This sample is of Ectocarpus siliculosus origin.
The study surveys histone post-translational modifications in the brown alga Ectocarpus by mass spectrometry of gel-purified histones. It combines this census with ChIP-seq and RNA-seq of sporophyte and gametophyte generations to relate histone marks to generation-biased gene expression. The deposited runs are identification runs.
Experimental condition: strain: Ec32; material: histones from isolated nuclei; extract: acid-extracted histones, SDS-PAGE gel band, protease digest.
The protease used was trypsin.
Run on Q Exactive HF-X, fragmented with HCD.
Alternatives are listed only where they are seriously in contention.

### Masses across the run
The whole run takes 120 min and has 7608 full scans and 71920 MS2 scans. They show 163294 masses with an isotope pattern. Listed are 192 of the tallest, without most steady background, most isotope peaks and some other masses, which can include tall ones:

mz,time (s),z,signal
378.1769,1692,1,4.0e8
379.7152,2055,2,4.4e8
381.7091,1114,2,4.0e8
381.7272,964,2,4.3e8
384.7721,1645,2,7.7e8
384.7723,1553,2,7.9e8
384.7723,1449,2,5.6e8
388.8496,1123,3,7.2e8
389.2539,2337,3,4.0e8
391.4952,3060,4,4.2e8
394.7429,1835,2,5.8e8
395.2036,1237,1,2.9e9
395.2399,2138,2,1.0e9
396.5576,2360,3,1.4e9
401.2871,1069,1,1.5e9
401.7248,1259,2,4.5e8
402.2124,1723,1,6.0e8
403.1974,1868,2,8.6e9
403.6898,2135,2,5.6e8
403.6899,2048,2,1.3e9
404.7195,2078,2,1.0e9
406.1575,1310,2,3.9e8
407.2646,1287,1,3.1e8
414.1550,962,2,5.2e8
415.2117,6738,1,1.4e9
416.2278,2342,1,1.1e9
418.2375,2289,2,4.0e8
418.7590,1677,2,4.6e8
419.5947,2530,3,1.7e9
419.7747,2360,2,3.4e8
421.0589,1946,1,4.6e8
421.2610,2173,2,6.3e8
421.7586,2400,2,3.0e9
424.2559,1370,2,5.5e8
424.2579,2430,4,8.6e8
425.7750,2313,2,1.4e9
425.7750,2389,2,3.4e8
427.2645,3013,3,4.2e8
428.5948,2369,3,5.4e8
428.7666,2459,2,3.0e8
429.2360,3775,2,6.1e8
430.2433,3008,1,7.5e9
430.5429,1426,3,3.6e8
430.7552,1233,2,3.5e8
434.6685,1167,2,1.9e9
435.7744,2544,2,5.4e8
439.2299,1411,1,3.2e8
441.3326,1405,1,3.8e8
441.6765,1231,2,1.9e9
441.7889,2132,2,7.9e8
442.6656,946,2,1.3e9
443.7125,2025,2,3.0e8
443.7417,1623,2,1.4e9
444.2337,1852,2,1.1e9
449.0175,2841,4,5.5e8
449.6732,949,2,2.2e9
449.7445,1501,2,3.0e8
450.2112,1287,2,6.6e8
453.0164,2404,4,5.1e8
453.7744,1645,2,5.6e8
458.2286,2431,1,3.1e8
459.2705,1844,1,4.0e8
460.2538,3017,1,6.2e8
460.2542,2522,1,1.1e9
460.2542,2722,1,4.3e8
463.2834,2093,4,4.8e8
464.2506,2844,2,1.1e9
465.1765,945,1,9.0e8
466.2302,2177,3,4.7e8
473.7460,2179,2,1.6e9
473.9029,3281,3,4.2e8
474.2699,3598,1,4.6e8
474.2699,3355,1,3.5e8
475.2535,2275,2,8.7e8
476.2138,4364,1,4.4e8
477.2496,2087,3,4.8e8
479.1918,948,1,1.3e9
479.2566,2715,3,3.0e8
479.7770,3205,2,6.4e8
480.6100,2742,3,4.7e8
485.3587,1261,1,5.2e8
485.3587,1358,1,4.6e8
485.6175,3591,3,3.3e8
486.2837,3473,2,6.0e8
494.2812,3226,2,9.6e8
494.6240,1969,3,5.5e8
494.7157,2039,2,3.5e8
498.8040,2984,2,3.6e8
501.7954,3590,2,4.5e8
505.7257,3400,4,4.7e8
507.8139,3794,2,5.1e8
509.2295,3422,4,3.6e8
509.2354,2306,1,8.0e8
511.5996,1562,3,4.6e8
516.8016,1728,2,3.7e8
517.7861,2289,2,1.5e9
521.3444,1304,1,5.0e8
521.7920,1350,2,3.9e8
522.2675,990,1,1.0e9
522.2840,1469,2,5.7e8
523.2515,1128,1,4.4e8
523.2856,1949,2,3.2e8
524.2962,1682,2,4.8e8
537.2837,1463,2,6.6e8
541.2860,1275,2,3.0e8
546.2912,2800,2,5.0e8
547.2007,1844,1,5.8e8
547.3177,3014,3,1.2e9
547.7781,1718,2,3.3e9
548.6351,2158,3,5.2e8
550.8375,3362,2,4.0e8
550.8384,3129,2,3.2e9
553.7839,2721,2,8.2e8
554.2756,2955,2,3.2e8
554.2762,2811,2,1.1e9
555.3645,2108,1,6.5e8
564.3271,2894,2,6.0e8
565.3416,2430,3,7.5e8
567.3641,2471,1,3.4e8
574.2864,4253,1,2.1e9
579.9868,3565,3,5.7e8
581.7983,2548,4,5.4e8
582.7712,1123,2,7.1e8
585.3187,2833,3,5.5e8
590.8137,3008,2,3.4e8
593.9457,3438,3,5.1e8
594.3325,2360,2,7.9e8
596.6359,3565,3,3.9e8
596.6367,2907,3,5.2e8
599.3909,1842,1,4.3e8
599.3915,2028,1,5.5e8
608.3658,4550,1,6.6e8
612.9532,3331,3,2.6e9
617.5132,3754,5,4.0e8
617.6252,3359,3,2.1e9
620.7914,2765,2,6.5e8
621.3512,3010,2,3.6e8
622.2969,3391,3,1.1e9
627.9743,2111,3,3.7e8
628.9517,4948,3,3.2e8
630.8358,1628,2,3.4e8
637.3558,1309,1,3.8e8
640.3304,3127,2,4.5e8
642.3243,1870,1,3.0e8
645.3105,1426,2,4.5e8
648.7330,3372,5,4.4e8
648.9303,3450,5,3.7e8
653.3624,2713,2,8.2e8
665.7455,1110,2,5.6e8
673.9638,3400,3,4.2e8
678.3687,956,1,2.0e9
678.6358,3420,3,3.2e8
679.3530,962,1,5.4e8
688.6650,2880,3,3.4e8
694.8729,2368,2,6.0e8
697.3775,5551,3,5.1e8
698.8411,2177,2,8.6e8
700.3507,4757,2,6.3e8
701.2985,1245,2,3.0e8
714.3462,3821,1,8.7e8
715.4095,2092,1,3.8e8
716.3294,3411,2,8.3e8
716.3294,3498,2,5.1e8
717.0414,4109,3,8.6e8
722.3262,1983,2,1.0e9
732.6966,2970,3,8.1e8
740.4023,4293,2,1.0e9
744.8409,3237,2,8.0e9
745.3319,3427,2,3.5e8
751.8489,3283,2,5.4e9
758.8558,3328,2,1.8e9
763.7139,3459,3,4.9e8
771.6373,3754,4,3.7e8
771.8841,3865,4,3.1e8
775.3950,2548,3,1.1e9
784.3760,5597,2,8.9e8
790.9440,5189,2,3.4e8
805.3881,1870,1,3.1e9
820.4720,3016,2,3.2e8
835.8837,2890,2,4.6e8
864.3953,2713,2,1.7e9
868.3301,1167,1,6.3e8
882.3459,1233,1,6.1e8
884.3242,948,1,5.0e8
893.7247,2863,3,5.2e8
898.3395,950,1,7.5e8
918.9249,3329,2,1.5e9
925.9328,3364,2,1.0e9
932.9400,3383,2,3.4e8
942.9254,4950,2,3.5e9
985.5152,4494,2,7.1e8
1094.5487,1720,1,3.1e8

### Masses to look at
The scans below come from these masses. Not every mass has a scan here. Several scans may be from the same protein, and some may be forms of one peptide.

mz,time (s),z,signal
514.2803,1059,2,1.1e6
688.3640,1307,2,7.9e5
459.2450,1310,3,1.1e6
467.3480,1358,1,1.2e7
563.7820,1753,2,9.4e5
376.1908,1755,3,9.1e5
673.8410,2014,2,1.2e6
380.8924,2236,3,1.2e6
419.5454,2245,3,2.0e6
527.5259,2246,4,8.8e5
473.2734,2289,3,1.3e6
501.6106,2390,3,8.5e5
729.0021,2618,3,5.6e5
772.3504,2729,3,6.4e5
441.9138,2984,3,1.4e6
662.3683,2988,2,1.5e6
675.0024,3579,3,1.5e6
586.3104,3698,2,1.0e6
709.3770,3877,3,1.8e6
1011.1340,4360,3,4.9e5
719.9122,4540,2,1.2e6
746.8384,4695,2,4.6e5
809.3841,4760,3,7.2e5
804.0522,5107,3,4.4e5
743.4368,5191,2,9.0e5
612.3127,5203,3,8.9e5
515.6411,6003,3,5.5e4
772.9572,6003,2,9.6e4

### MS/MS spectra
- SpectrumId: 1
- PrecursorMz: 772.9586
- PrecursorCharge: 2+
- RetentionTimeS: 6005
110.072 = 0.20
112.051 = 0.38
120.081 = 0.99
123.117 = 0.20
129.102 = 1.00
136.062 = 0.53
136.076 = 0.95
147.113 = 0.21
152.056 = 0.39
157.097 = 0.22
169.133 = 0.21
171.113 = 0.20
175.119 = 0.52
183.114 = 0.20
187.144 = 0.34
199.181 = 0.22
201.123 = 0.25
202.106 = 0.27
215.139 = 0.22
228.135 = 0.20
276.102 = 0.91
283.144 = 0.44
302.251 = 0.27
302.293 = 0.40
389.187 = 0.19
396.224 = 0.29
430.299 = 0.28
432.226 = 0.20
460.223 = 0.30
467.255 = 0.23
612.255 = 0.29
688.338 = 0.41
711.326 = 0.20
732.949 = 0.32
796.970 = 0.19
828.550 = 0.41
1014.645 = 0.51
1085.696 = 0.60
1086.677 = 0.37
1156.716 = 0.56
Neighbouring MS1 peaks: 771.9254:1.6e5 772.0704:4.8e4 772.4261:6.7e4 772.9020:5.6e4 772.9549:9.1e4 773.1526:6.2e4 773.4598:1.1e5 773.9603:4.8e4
Candidate: GAM(ox)LAASVLATLGLLK
P(correct): 0.90
Protein: Succinate dehydrogenase [ubiquinone] cytochrome b small subunit (SDH4, D7FTY7)
Annotated peaks: 129.102 -> y1-18; 147.113 -> y1; 276.102 -> b3; 389.187 -> b4; 396.224 -> b5-64; 430.299 -> y4; 432.226 -> a5; 460.223 -> b5; 828.550 -> y8; 1014.645 -> y10; 1085.696 -> y11; 1156.716 -> y12

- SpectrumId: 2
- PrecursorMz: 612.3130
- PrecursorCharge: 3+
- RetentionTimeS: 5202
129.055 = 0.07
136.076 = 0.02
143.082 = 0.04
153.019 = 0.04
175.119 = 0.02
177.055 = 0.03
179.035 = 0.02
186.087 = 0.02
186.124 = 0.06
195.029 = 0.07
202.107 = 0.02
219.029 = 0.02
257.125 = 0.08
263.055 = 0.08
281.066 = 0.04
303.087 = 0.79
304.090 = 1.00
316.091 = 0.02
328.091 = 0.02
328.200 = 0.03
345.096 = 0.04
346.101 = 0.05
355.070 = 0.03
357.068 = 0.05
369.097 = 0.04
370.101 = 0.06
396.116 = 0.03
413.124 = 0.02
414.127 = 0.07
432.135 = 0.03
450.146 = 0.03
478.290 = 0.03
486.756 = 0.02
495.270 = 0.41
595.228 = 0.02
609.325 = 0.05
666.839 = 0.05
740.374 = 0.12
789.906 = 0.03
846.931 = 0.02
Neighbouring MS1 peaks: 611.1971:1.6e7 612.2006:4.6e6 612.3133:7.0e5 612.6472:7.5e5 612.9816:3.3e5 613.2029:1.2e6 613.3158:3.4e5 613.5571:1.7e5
Candidate: AANVFDIDPWLDRFR
P(correct): 0.99
Protein: Flavoprotein Monooxygenase (Esi_0104_0080, D7FH29)
Annotated peaks: 143.082 -> b2; 175.119 -> y1; 257.125 -> b3; 478.290 -> y3; 486.756 -> y7-17^2; 495.270 -> y7^2; 609.325 -> y9^2; 666.839 -> y10^2; 740.374 -> y11^2; 789.906 -> y12^2; 846.931 -> y13^2

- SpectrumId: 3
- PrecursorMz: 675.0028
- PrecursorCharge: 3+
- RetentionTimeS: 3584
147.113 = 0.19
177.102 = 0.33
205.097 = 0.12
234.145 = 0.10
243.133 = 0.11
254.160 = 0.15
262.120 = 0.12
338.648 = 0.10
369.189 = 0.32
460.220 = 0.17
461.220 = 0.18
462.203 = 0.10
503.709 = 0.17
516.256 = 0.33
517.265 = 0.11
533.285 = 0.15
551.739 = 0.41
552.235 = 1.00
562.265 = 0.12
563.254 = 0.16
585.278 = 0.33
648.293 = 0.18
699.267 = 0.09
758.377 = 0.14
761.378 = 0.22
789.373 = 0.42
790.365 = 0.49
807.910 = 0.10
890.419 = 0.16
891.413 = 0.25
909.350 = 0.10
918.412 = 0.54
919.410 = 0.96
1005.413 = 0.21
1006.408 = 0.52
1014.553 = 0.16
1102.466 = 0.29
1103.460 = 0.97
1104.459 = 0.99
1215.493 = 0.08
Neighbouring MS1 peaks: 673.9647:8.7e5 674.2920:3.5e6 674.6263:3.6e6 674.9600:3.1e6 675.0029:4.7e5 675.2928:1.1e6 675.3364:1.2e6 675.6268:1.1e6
Candidate: GFGFVSYNHPAEAEVAISK
P(correct): 0.90
Protein: RRM domain-containing protein (Esi_0005_0014, D8LNL8)
Annotated peaks: 147.113 -> y1; 177.102 -> a2; 205.097 -> b2; 234.145 -> y2; 262.120 -> b3; 758.377 -> y14^2; 807.910 -> y15^2; 1014.553 -> y10

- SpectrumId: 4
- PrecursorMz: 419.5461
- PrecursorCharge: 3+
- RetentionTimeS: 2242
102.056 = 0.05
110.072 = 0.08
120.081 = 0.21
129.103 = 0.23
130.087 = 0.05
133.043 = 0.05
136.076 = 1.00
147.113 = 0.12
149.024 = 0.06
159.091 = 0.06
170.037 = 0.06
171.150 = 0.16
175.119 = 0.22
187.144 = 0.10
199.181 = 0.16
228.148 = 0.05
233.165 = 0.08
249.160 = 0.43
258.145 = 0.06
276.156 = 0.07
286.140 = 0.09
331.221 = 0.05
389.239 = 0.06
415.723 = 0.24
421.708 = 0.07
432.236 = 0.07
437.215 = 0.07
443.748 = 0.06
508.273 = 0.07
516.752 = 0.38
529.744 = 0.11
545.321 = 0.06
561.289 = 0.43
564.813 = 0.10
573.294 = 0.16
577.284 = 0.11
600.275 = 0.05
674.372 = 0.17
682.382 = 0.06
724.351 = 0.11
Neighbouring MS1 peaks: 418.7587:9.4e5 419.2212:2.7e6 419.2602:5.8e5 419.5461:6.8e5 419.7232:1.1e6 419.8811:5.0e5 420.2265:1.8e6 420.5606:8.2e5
Candidate: VVSEC(cam)HLAWR
P(correct): 0.99
Protein: inorganic diphosphatase (Esi_0100_0072, D8LCB9)
Annotated peaks: 102.056 -> imm E; 110.072 -> imm H; 133.043 -> imm C(cam); 159.091 -> imm W; 171.150 -> a2; 175.119 -> y1; 421.708 -> y6^2; 432.236 -> y3; 529.744 -> y8^2; 545.321 -> y4; 682.382 -> y5

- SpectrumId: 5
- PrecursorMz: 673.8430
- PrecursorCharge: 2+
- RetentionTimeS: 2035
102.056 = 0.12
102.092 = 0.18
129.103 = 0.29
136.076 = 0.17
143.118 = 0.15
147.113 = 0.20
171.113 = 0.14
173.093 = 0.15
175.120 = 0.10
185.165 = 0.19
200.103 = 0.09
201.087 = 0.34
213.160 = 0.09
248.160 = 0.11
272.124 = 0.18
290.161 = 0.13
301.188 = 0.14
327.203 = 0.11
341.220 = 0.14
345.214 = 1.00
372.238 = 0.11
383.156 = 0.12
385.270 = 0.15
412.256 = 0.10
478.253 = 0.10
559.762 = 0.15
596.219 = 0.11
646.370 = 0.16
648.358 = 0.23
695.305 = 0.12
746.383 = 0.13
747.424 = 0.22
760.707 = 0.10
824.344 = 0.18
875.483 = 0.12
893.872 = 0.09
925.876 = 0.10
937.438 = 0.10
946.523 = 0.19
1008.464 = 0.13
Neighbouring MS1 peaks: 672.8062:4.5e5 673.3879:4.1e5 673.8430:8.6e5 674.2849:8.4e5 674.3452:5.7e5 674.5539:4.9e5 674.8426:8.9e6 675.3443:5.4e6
Candidate: EAAEAQVAVETTK
P(correct): 0.99
Protein: ATP synthase F1 complex delta/epsilon subunit N-terminal domain-containing protein (Esi_0327_0019, D7FXG0)
Annotated peaks: 102.056 -> a1; 129.103 -> y1-18; 147.113 -> y1; 173.093 -> a2; 201.087 -> b2; 248.160 -> y2; 272.124 -> b3; 383.156 -> b4-18; 478.253 -> y4; 648.358 -> y6; 747.424 -> y7; 875.483 -> y8; 946.523 -> y9

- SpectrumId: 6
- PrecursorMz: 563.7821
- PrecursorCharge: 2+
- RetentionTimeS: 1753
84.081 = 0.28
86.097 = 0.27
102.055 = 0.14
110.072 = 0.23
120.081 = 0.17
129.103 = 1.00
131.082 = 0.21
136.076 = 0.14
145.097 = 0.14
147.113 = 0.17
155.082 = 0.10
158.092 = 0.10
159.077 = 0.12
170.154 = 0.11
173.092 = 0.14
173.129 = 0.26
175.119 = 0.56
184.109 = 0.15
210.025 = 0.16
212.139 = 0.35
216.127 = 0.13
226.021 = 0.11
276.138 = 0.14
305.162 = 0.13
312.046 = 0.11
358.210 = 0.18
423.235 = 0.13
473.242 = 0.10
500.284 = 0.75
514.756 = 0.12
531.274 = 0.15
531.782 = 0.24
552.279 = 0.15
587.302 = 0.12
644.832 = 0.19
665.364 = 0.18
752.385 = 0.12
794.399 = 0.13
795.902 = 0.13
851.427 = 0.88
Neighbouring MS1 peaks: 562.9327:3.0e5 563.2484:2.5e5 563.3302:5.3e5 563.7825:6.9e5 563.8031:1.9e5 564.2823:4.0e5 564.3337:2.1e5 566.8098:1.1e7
Candidate: M(ox)KGELEFTR
P(correct): 0.99
Protein: Polymer-forming cytoskeletal protein (Esi_0411_0005, D7G0L1)
Annotated peaks: 84.081 -> imm K-17; 86.097 -> imm L/I; 102.055 -> imm E; 120.081 -> imm F; 158.092 -> y1-17; 175.119 -> y1; 212.139 -> b2-64; 276.138 -> b2; 305.162 -> a3; 423.235 -> y3; 531.782 -> parent-64^2; 552.279 -> y4; 665.364 -> y5; 794.399 -> y6; 851.427 -> y7

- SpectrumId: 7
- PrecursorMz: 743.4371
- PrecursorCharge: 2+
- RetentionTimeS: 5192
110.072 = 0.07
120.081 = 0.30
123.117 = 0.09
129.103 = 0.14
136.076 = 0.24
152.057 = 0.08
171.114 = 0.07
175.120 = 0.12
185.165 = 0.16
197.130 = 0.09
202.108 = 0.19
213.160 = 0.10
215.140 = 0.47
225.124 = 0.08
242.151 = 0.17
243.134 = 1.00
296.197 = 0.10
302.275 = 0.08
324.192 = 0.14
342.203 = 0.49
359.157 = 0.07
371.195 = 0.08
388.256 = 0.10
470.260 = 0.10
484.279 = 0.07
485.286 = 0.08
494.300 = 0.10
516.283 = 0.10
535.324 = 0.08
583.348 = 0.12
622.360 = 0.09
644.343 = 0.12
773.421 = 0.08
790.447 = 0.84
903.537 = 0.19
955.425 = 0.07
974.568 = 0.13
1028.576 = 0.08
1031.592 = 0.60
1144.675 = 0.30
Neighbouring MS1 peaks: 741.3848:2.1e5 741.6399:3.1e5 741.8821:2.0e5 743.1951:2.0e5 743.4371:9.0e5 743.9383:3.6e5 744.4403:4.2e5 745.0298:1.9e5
Candidate: ELVIGALPASFLQK
P(correct): 0.99
Protein: Flavoprotein Monooxygenase (Esi_0104_0080, D7FH29)
Annotated peaks: 120.081 -> imm F; 129.103 -> y1-18; 171.114 -> int IG; 185.165 -> int LV-28; 213.160 -> int LV; 215.140 -> a2; 225.124 -> b2-18; 242.151 -> int LQ; 243.134 -> b2; 324.192 -> b3-18; 342.203 -> b3; 388.256 -> y3; 494.300 -> b5-18; 516.283 -> int PASFL; 535.324 -> y4; 583.348 -> b6; 622.360 -> y5; 644.343 -> int PASFLQ; 773.421 -> y7-17; 790.447 -> y7; 903.537 -> y8; 974.568 -> y9; 1031.592 -> y10; 1144.675 -> y11

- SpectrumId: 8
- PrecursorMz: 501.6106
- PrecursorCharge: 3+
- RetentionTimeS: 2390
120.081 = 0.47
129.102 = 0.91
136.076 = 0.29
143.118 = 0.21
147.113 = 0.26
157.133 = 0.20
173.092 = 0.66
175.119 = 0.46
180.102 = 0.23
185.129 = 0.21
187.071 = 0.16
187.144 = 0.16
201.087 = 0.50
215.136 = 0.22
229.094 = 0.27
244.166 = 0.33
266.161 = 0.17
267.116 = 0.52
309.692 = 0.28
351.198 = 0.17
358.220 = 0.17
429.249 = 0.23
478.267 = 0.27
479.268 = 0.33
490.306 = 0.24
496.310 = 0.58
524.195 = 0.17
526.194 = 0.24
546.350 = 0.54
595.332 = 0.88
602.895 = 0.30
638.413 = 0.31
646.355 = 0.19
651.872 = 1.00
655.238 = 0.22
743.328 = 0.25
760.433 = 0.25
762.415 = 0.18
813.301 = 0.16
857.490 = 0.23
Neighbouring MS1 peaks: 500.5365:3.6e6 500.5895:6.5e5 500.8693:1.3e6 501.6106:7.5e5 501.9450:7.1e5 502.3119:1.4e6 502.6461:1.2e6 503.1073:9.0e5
Candidate: AELGEVK(me)SNLSVSR
P(correct): 0.70
Protein: inorganic diphosphatase (Esi_0100_0072, D8LCB9), if the peptide is right
Annotated peaks: 173.092 -> a2; 175.119 -> y1; 201.087 -> b2; 595.332 -> y11^2; 651.872 -> y12^2; 762.415 -> y7

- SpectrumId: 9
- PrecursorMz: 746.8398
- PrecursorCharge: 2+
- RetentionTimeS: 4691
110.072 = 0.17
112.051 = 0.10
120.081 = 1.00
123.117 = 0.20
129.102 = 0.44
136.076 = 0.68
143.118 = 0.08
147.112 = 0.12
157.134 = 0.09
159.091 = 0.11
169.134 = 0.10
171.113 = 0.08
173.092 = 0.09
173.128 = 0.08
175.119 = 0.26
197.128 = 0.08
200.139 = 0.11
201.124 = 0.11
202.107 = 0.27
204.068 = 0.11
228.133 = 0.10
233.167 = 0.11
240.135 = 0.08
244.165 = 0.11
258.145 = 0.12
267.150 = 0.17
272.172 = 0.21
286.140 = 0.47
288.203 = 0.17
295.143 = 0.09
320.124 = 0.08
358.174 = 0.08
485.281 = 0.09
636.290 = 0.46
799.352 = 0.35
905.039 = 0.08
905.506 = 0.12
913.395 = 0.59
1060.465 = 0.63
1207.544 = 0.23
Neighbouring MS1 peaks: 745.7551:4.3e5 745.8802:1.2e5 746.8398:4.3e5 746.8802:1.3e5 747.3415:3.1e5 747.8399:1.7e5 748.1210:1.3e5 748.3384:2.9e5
Candidate: GDIFFNYGC(cam)FPR
P(correct): 0.99
Protein: inorganic diphosphatase (Esi_0100_0072, D8LCB9)
Annotated peaks: 120.081 -> imm F; 136.076 -> imm Y; 175.119 -> y1; 258.145 -> a3; 267.150 -> int FF-28; 272.172 -> y2; 286.140 -> b3; 295.143 -> int FF; 636.290 -> y5; 799.352 -> y6; 913.395 -> y7; 1060.465 -> y8; 1207.544 -> y9

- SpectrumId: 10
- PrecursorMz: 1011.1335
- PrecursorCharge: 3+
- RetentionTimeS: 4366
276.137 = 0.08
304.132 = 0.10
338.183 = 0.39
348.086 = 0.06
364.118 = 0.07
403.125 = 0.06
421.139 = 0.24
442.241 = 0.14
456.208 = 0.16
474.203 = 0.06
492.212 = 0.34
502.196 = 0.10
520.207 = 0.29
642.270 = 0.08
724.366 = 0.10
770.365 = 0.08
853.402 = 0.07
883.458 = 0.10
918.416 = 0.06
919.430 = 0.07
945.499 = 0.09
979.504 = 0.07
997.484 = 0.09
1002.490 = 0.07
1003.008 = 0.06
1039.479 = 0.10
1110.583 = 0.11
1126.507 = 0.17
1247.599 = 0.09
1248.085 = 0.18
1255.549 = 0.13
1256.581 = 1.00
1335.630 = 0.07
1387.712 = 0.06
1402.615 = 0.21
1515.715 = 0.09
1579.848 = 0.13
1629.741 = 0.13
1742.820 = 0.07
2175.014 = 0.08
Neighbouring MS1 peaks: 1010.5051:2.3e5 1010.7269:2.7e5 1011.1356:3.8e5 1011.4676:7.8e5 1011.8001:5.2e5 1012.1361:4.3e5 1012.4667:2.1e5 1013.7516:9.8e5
Candidate: TDM(ox)GVPAASAEDKLNIFESGEEGTLDYR
P(correct): 0.90
Protein: inorganic diphosphatase (Esi_0100_0072, D8LCB9)
Annotated peaks: 304.132 -> int M(ox)GV; 338.183 -> y2; 364.118 -> b3; 403.125 -> b4-18; 421.139 -> b4; 456.208 -> b5-64; 492.212 -> a5; 502.196 -> b5-18; 520.207 -> b5; 724.366 -> y6; 853.402 -> y7; 1039.479 -> y9; 1126.507 -> y10; 1247.599 -> y23-18^2; 1248.085 -> y23-17^2; 1255.549 -> y11; 1256.581 -> y23^2; 1402.615 -> y12; 1515.715 -> y13; 1629.741 -> y14; 1742.820 -> y15

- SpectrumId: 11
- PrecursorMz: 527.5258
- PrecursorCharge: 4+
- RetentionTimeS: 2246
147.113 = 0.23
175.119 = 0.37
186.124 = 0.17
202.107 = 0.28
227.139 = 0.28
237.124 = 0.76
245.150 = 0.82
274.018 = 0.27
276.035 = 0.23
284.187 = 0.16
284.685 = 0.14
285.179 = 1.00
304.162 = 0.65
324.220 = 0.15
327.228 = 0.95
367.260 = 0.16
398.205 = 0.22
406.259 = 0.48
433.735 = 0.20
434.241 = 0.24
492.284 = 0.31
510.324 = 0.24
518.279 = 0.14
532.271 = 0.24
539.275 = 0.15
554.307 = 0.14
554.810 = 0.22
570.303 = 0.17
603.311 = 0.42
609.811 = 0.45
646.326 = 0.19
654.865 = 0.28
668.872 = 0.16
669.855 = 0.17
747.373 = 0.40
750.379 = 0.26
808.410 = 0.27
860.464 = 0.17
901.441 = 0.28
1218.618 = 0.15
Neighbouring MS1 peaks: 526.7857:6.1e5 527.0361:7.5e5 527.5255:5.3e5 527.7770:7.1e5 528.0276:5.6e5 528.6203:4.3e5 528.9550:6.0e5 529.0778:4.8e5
Candidate: TYKVPDGKPENKFALDER
P(correct): 0.90
Protein: inorganic diphosphatase (Esi_0100_0072, D8LCB9)
Annotated peaks: 175.119 -> y1; 237.124 -> a2; 304.162 -> y2; 398.205 -> int PDGK; 492.284 -> b4; 532.271 -> y4; 539.275 -> y14^3; 603.311 -> y5; 609.811 -> y10^2; 750.379 -> y6; 808.410 -> y14^2; 860.464 -> y7-18; 1218.618 -> y10

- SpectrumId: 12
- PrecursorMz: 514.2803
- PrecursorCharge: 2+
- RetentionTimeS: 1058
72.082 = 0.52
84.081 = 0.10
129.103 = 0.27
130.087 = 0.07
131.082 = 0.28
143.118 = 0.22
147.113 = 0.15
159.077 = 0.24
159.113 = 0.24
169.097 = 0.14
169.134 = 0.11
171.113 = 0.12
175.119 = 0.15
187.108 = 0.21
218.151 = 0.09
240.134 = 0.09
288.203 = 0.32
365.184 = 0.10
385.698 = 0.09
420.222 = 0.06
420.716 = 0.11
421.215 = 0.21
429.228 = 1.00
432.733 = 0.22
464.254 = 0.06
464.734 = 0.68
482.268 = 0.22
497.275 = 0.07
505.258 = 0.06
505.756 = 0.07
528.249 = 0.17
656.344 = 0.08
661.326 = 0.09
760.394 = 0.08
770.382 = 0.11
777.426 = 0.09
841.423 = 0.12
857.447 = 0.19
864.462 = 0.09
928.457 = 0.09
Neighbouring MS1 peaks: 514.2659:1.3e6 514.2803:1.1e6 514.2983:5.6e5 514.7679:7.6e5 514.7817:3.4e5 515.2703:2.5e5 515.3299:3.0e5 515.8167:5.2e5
Candidate: VAPVDRENK
P(correct): 0.99
Protein: RRM domain-containing protein (Esi_0005_0014, D8LNL8)
Annotated peaks: 72.082 -> imm V; 84.081 -> imm K-17; 129.103 -> y1-18; 130.087 -> y1-17; 143.118 -> a2; 147.113 -> y1; 171.113 -> b2; 420.222 -> y7-18^2; 420.716 -> y7-17^2; 429.228 -> y7^2; 464.254 -> b5-18; 661.326 -> y5; 760.394 -> y6; 857.447 -> y7
Likely interfering peptide: VSANKYM(ox)AK, charge 2, m/z 514.27; its peaks: 187.108 -> b2; 218.151 -> y2; 365.184 -> y3; 528.249 -> y4; 656.344 -> y5; 770.382 -> y6; 841.423 -> y7; 928.457 -> y8

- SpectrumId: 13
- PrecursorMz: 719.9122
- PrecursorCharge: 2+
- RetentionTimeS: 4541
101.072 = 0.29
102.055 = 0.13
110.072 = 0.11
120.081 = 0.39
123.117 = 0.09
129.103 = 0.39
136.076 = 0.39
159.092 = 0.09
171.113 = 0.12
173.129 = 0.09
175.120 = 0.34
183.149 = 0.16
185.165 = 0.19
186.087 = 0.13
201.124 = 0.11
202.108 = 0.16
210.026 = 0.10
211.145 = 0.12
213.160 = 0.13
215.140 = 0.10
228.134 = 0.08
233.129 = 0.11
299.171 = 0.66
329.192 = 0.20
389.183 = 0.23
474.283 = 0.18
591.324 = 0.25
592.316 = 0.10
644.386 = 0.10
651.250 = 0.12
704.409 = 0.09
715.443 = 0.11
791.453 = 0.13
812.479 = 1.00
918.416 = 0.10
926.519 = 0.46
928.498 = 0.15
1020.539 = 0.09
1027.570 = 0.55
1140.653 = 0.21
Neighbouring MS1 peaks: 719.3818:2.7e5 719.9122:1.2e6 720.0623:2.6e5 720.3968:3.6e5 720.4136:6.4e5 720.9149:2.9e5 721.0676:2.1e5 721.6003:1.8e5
Candidate: LGQLTNPAGIWLR
P(correct): 0.99
Protein: Flavoprotein Monooxygenase (Esi_0104_0080, D7FH29)
Annotated peaks: 101.072 -> imm Q; 159.092 -> imm W; 171.113 -> b2; 175.120 -> y1; 186.087 -> int GQ; 215.140 -> int LT; 299.171 -> b3; 474.283 -> y3; 644.386 -> y5; 812.479 -> y7; 926.519 -> y8; 1027.570 -> y9; 1140.653 -> y10

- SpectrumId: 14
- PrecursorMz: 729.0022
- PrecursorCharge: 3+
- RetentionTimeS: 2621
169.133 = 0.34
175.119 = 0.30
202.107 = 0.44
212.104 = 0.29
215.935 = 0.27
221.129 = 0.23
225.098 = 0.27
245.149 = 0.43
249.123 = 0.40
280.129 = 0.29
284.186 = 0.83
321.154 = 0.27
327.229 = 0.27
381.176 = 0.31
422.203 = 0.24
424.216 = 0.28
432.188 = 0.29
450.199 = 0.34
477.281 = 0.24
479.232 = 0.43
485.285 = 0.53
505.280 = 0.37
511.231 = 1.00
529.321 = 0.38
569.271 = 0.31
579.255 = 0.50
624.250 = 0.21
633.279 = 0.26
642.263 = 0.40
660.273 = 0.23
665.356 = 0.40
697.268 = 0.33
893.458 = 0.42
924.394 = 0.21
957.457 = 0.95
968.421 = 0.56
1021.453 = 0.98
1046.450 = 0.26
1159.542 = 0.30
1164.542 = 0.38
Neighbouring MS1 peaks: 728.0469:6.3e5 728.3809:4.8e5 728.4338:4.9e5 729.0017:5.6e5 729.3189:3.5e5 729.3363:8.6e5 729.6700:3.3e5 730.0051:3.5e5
Candidate: SHNFSSPPGGPVPGGIGGM(ox)GGM(ox)R
P(correct): 0.90
Protein: RRM domain-containing protein (Esi_0005_0014, D8LNL8)
Annotated peaks: 175.119 -> y1; 212.104 -> int PGG; 225.098 -> b2; 479.232 -> y11-64^2; 505.280 -> int PPGGPV; 511.231 -> y11^2; 633.279 -> y7-64; 642.263 -> b6-18; 660.273 -> b6; 697.268 -> y7; 924.394 -> y10; 957.457 -> y11-64; 968.421 -> b10; 1021.453 -> y11; 1164.542 -> b12

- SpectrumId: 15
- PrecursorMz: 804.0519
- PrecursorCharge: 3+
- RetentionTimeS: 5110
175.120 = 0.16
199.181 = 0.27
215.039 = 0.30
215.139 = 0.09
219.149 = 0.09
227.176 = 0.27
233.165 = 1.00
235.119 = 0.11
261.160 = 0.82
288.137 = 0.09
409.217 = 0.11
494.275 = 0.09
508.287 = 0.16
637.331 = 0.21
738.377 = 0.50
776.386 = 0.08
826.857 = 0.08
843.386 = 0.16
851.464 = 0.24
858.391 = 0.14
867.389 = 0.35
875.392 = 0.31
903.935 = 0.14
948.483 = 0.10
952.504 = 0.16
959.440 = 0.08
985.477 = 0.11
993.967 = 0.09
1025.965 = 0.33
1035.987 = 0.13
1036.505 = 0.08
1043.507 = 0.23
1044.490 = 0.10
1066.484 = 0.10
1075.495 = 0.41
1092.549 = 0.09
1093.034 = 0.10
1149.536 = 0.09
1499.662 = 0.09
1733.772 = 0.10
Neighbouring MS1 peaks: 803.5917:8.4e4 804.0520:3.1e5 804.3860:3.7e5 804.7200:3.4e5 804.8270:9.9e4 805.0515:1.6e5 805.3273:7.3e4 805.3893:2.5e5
Candidate: LFVGM(ox)LPHDADDMTLTEVFSR
P(correct): 0.90
Other contenders: LFVGMLPHDADDM(ox)TLTEVFSR [0.10]
Positional isomers that this scan does not fully resolve.
Protein: RRM domain-containing protein (Esi_0005_0014, D8LNL8)
Annotated peaks under the best match: 175.120 -> y1; 215.139 -> int TL; 233.165 -> a2; 235.119 -> int PH; 261.160 -> b2; 409.217 -> y3; 508.287 -> y4; 637.331 -> y5; 738.377 -> y6; 851.464 -> y7; 858.391 -> y15-18^2; 867.389 -> y15^2; 952.504 -> y8; 993.967 -> y18-64^2; 1025.965 -> y18^2; 1066.484 -> y19-18^2; 1075.495 -> y19^2; 1499.662 -> y13; 1733.772 -> y15

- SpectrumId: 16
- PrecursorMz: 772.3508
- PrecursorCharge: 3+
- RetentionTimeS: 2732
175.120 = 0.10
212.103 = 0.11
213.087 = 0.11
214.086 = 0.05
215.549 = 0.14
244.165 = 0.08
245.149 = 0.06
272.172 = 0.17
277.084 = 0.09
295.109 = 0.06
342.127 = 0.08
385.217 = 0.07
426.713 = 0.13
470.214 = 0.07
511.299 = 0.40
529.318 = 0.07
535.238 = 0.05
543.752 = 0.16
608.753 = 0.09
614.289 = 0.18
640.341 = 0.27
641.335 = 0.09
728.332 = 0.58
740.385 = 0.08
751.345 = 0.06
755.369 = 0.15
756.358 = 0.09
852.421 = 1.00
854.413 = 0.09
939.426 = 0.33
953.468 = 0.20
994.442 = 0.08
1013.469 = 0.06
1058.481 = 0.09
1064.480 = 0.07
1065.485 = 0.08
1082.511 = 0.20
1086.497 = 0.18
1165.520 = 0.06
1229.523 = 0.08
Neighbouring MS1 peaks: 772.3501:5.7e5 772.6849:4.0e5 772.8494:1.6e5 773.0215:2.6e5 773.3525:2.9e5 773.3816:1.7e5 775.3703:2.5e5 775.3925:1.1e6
Candidate: RLDGGDNPNFM(ox)ETPDEPAAPR
P(correct): 0.99
Protein: Derlin (Esi_0149_0027, D7FKU9)
Annotated peaks: 175.120 -> y1; 212.103 -> int NP; 213.087 -> int PD; 272.172 -> y2; 277.084 -> int M(ox)E; 295.109 -> int FM(ox); 342.127 -> int PDE; 385.217 -> b3; 426.713 -> y8^2; 470.214 -> b9^2; 511.299 -> y5; 535.238 -> b10-17^2; 543.752 -> b10^2; 608.753 -> b11-17^2; 614.289 -> b6; 640.341 -> y6; 728.332 -> b7; 755.369 -> y7; 852.421 -> y8; 939.426 -> b9; 953.468 -> y9; 1065.485 -> y10-17; 1082.511 -> y10; 1086.497 -> b10

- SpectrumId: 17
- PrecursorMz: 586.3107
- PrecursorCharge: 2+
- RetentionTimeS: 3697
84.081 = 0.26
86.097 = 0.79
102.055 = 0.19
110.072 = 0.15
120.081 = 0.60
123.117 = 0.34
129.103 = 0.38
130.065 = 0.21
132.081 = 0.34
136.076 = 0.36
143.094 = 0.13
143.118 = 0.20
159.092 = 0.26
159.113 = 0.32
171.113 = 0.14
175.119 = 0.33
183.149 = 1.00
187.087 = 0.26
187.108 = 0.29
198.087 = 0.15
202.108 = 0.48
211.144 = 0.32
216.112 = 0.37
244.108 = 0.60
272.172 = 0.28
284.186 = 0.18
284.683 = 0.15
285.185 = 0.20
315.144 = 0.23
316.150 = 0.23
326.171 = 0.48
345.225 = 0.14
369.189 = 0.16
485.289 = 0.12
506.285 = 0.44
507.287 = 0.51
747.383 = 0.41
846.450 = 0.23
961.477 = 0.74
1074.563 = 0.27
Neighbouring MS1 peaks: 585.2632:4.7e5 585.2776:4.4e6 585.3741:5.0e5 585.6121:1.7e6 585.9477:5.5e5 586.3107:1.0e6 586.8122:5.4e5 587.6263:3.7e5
Candidate: PLDVC(cam)EIGLR
P(correct): 0.99
Protein: inorganic diphosphatase (Esi_0100_0072, D8LCB9)
Annotated peaks: 86.097 -> imm L/I; 102.055 -> imm E; 175.119 -> y1; 183.149 -> a2; 211.144 -> b2; 326.171 -> b3; 345.225 -> y3; 747.383 -> y6; 846.450 -> y7; 961.477 -> y8; 1074.563 -> y9

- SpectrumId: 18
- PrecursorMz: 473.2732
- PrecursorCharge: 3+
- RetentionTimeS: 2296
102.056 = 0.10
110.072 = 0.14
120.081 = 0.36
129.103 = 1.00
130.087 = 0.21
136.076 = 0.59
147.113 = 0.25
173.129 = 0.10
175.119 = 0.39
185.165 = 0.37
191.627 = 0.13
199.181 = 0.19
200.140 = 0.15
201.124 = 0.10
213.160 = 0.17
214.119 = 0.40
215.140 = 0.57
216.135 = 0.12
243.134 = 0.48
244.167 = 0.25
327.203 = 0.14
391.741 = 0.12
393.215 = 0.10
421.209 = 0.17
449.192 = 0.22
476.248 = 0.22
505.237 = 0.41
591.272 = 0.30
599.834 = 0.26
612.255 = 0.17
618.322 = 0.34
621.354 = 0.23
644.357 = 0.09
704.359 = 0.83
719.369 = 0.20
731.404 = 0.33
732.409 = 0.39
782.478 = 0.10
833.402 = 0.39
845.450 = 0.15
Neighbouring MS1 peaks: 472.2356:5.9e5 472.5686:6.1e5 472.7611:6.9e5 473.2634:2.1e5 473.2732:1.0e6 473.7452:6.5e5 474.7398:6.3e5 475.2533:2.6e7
Candidate: SKPPPEPTVQIPK
P(correct): 0.90
Protein: Uncharacterized protein (Esi_0220_0021, D8LIM7)
Annotated peaks: 102.056 -> imm E; 129.103 -> y1-18; 130.087 -> y1-17; 147.113 -> y1; 216.135 -> b2; 244.167 -> y2; 391.741 -> y7^2; 393.215 -> b4-17; 618.322 -> b6-18; 782.478 -> y7

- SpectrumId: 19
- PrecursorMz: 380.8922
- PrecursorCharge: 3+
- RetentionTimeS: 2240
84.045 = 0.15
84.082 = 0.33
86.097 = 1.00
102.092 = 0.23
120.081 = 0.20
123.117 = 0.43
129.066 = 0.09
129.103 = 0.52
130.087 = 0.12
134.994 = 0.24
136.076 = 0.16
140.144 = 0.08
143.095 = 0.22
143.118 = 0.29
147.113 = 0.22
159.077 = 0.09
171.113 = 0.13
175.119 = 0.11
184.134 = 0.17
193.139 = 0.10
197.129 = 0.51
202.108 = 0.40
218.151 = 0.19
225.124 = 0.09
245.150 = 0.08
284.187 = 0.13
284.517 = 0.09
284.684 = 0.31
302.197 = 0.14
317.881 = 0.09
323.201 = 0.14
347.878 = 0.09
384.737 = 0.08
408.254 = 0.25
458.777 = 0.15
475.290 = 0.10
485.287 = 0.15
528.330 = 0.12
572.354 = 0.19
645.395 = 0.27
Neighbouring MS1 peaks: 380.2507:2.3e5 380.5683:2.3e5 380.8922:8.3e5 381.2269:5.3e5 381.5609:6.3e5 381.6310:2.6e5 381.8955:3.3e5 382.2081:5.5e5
Candidate: AVASQRAGRPK
P(correct): 0.50
Protein: Methyltransferase (Esi_0239_0015, D7FSS7), if the peptide is right
Annotated peaks: 84.045 -> imm Q-17; 84.082 -> imm K-17; 129.103 -> y1-18; 130.087 -> y1-17; 143.118 -> a2; 147.113 -> y1; 171.113 -> b2; 528.330 -> y5

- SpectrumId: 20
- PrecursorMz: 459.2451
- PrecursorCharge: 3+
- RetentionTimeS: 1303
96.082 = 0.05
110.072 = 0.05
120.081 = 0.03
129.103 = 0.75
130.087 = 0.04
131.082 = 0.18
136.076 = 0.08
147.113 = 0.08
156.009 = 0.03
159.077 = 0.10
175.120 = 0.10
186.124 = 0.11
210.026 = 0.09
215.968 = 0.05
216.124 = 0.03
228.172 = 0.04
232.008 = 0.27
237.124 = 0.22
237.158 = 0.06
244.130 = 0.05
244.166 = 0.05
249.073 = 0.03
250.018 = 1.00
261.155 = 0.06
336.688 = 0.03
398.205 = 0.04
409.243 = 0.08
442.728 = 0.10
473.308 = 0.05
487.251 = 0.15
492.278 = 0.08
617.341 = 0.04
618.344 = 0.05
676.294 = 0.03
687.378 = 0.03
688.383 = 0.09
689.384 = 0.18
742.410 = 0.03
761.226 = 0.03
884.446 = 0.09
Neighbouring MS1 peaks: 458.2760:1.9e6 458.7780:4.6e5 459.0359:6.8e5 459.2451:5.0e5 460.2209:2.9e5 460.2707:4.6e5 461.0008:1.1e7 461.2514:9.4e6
Against scan 11, the neutral mass is about 731.36 Da lighter. The peaks in common include that scan's b4. Moved by the same mass, divided by the ion's charge: that scan's y10 to 487.251 (y4 here), y10^2 to 244.130 (y4^2 here), y14^2 to 442.728 (y8^2 here).
Candidate: TYKVPDGKPENK
P(correct): 0.90
Protein: inorganic diphosphatase (Esi_0100_0072, D8LCB9)
Annotated peaks: 129.103 -> y1-18; 130.087 -> y1-17; 131.082 -> y2^2; 136.076 -> imm Y; 147.113 -> y1; 237.124 -> a2; 244.130 -> y4^2; 261.155 -> y2; 336.688 -> y6^2; 398.205 -> int PDGK; 442.728 -> y8^2; 487.251 -> y4; 492.278 -> b4; 884.446 -> y8

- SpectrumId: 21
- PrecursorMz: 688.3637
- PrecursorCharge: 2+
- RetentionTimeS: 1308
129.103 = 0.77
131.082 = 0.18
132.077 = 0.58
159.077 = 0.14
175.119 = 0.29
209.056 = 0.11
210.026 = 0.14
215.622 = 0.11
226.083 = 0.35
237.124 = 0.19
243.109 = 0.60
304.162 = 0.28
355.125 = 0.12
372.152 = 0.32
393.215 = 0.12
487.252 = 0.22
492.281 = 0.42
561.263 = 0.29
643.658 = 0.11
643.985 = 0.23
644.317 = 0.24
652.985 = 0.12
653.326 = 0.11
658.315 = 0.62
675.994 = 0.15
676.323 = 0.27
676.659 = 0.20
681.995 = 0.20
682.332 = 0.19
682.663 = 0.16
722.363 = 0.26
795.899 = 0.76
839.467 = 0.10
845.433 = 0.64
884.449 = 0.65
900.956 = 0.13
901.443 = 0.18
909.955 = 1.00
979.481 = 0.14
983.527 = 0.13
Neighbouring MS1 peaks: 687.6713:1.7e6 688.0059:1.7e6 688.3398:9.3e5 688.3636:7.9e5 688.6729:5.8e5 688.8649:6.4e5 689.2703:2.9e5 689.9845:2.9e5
Same neutral mass as scan 20, in a different charge state and at about the same time. Recurring here: scan 20's b4, y4 and y8.
Candidate: TYKVPDGKPENK
P(correct): 0.90
Protein: inorganic diphosphatase (Esi_0100_0072, D8LCB9)
Annotated peaks: 129.103 -> y1-18; 237.124 -> a2; 393.215 -> b3; 487.252 -> y4; 492.281 -> b4; 884.449 -> y8; 983.527 -> y9

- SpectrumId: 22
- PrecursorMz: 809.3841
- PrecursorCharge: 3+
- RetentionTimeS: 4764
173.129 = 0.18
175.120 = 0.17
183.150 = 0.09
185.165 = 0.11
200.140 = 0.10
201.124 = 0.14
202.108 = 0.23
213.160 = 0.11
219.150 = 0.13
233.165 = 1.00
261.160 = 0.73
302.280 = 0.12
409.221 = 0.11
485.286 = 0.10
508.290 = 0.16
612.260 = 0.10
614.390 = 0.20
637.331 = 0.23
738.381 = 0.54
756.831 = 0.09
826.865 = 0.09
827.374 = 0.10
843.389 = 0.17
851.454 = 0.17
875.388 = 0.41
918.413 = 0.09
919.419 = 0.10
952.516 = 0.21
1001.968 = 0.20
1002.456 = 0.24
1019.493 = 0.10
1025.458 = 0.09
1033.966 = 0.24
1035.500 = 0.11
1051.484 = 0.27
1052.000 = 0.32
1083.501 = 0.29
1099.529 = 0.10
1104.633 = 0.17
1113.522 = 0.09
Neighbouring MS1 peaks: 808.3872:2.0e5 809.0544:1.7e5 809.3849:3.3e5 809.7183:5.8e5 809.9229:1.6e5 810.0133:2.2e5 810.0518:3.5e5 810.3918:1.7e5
Compared with scan 15, the neutral mass is about 16.00 Da heavier. Shared peaks include scan 15's b2, y1, y3, y4, y5, y6, y7 and y8. Shifted by that mass, divided by the ion's charge: that scan's y15^2 to 875.388, y18^2 to 1033.966, y19^2 to 1083.501.
Candidate: LFVGM(ox)LPHDADDM(ox)TLTEVFSR
P(correct): 0.99
Protein: RRM domain-containing protein (Esi_0005_0014, D8LNL8)
Annotated peaks: 175.120 -> y1; 233.165 -> a2; 261.160 -> b2; 409.221 -> y3; 508.290 -> y4; 637.331 -> y5; 738.381 -> y6; 826.865 -> y14^2; 827.374 -> y14^2 iso1; 843.389 -> y15-64^2; 851.454 -> y7; 875.388 -> y15^2; 952.516 -> y8; 1001.968 -> y18-64^2; 1025.458 -> y18-17^2; 1033.966 -> y18^2; 1083.501 -> y19^2

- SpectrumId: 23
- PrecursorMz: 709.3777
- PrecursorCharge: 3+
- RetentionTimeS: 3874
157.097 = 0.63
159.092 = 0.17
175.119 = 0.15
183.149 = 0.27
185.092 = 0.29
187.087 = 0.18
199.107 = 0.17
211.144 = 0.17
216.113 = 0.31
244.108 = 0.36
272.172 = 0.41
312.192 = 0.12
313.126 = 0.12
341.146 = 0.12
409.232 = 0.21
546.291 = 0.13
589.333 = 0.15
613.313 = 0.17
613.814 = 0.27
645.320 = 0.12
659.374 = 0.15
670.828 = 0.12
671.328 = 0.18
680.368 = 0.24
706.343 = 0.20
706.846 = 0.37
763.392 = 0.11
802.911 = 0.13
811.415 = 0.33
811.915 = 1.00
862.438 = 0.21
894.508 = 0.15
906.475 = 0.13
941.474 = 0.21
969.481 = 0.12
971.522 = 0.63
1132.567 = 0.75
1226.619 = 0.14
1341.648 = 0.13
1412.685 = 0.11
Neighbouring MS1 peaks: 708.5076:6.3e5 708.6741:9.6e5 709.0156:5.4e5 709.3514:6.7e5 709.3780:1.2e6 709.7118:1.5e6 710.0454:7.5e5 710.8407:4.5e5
Candidate: SPPTLLEQKPESMVAETLR
P(correct): 0.90
Protein: Polymer-forming cytoskeletal protein (Esi_0411_0005, D7G0L1)
Annotated peaks: 157.097 -> a2; 175.119 -> y1; 185.092 -> b2; 312.192 -> int PTL; 589.333 -> y5; 680.368 -> y18^3; 906.475 -> y8; 971.522 -> y17^2; 1132.567 -> y10

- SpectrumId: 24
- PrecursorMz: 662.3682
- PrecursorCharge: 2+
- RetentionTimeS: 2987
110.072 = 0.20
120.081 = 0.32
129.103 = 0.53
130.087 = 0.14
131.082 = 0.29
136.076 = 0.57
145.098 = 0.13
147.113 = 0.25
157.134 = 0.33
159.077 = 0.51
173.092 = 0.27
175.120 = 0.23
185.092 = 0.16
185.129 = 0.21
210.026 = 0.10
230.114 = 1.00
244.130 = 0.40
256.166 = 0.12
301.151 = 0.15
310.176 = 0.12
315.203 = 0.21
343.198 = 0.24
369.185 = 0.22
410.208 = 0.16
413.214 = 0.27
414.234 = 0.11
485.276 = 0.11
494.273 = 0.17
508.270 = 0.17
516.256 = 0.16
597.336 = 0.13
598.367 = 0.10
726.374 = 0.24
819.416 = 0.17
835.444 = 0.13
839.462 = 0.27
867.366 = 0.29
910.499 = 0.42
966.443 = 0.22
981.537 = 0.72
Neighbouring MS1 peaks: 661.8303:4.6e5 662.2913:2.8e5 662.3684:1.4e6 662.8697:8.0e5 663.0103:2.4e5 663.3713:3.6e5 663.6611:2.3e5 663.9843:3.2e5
Candidate: SAAIAAIEALHEK
P(correct): 0.99
Protein: RRM domain-containing protein (Esi_0005_0014, D8LNL8)
Annotated peaks: 110.072 -> imm H; 129.103 -> y1-18; 130.087 -> y1-17; 131.082 -> a2; 147.113 -> y1; 157.134 -> int AI-28; 159.077 -> b2; 185.129 -> int AI; 230.114 -> b3; 256.166 -> int AAI; 315.203 -> a4; 343.198 -> b4; 413.214 -> y3; 414.234 -> b5; 485.276 -> b6; 597.336 -> y5; 726.374 -> y6; 839.462 -> y7; 910.499 -> y8; 981.537 -> y9

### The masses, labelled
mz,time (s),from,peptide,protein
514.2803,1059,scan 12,VAPVDRENK,RRM domain-containing protein (D8LNL8)
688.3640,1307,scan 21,TYKVPDGKPENK,inorganic diphosphatase (D8LCB9)
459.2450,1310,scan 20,TYKVPDGKPENK,inorganic diphosphatase (D8LCB9)
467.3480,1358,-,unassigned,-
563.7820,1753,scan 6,M(ox)KGELEFTR,Polymer-forming cytoskeletal protein (D7G0L1)
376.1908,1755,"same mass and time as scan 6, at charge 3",M(ox)KGELEFTR,Polymer-forming cytoskeletal protein (D7G0L1)
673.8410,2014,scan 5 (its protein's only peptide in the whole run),EAAEAQVAVETTK,ATP synthase F1 complex delta/epsilon subunit N-terminal domain-containing protein (D7FXG0) (rests on one peptide)
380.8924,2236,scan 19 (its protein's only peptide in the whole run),AVASQRAGRPK (only a guess),"Methyltransferase (D7FSS7), if the peptide is right (rests on one peptide)"
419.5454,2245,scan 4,VVSEC(cam)HLAWR,inorganic diphosphatase (D8LCB9)
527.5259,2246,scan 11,TYKVPDGKPENKFALDER,inorganic diphosphatase (D8LCB9)
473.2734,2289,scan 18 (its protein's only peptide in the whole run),SKPPPEPTVQIPK,Uncharacterized protein (D8LIM7) (rests on one peptide)
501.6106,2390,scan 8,AELGEVK(me)SNLSVSR (uncertain),"inorganic diphosphatase (D8LCB9), if the peptide is right"
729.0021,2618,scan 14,SHNFSSPPGGPVPGGIGGM(ox)GGM(ox)R,RRM domain-containing protein (D8LNL8)
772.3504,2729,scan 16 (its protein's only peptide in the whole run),RLDGGDNPNFM(ox)ETPDEPAAPR,Derlin (D7FKU9) (rests on one peptide)
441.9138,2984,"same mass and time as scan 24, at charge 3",SAAIAAIEALHEK,RRM domain-containing protein (D8LNL8)
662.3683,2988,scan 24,SAAIAAIEALHEK,RRM domain-containing protein (D8LNL8)
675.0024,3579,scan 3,GFGFVSYNHPAEAEVAISK,RRM domain-containing protein (D8LNL8)
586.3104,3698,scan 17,PLDVC(cam)EIGLR,inorganic diphosphatase (D8LCB9)
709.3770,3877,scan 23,SPPTLLEQKPESMVAETLR,Polymer-forming cytoskeletal protein (D7G0L1)
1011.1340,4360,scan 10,TDM(ox)GVPAASAEDKLNIFESGEEGTLDYR,inorganic diphosphatase (D8LCB9)
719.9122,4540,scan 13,LGQLTNPAGIWLR,Flavoprotein Monooxygenase (D7FH29)
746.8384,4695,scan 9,GDIFFNYGC(cam)FPR,inorganic diphosphatase (D8LCB9)
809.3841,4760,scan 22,LFVGM(ox)LPHDADDM(ox)TLTEVFSR,RRM domain-containing protein (D8LNL8)
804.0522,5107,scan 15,LFVGM(ox)LPHDADDMTLTEVFSR (site uncertain),RRM domain-containing protein (D8LNL8)
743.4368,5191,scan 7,ELVIGALPASFLQK,Flavoprotein Monooxygenase (D7FH29)
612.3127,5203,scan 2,AANVFDIDPWLDRFR,Flavoprotein Monooxygenase (D7FH29)
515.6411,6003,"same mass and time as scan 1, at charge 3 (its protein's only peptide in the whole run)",GAM(ox)LAASVLATLGLLK,SDH4 (rests on one peptide)
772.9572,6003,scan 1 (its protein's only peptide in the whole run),GAM(ox)LAASVLATLGLLK,SDH4 (rests on one peptide)

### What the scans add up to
- Scans 2, 7 and 13: 3 peptides of Flavoprotein Monooxygenase (Esi_0104_0080, D7FH29). These scans cover residues 911-937 and 941-955 of its 964 residues.
- Scans 3, 12, 14, 15, 22 and 24: 5 peptides of RRM domain-containing protein (Esi_0005_0014, D8LNL8). These scans cover residues 65-94, 123-135, 280-302 and 367-385 of its 583 residues.
- Scans 4, 9, 10, 11, 17, 20 and 21: 6 peptides of inorganic diphosphatase (Esi_0100_0072, D8LCB9). These scans cover residues 12-39, 115-126, 146-155, 219-236 and 246-255 of its 320 residues. Scan 8 may belong here too.
- Scans 6 and 23: 2 peptides of Polymer-forming cytoskeletal protein (Esi_0411_0005, D7G0L1). These scans cover residues 82-109 of its 210 residues.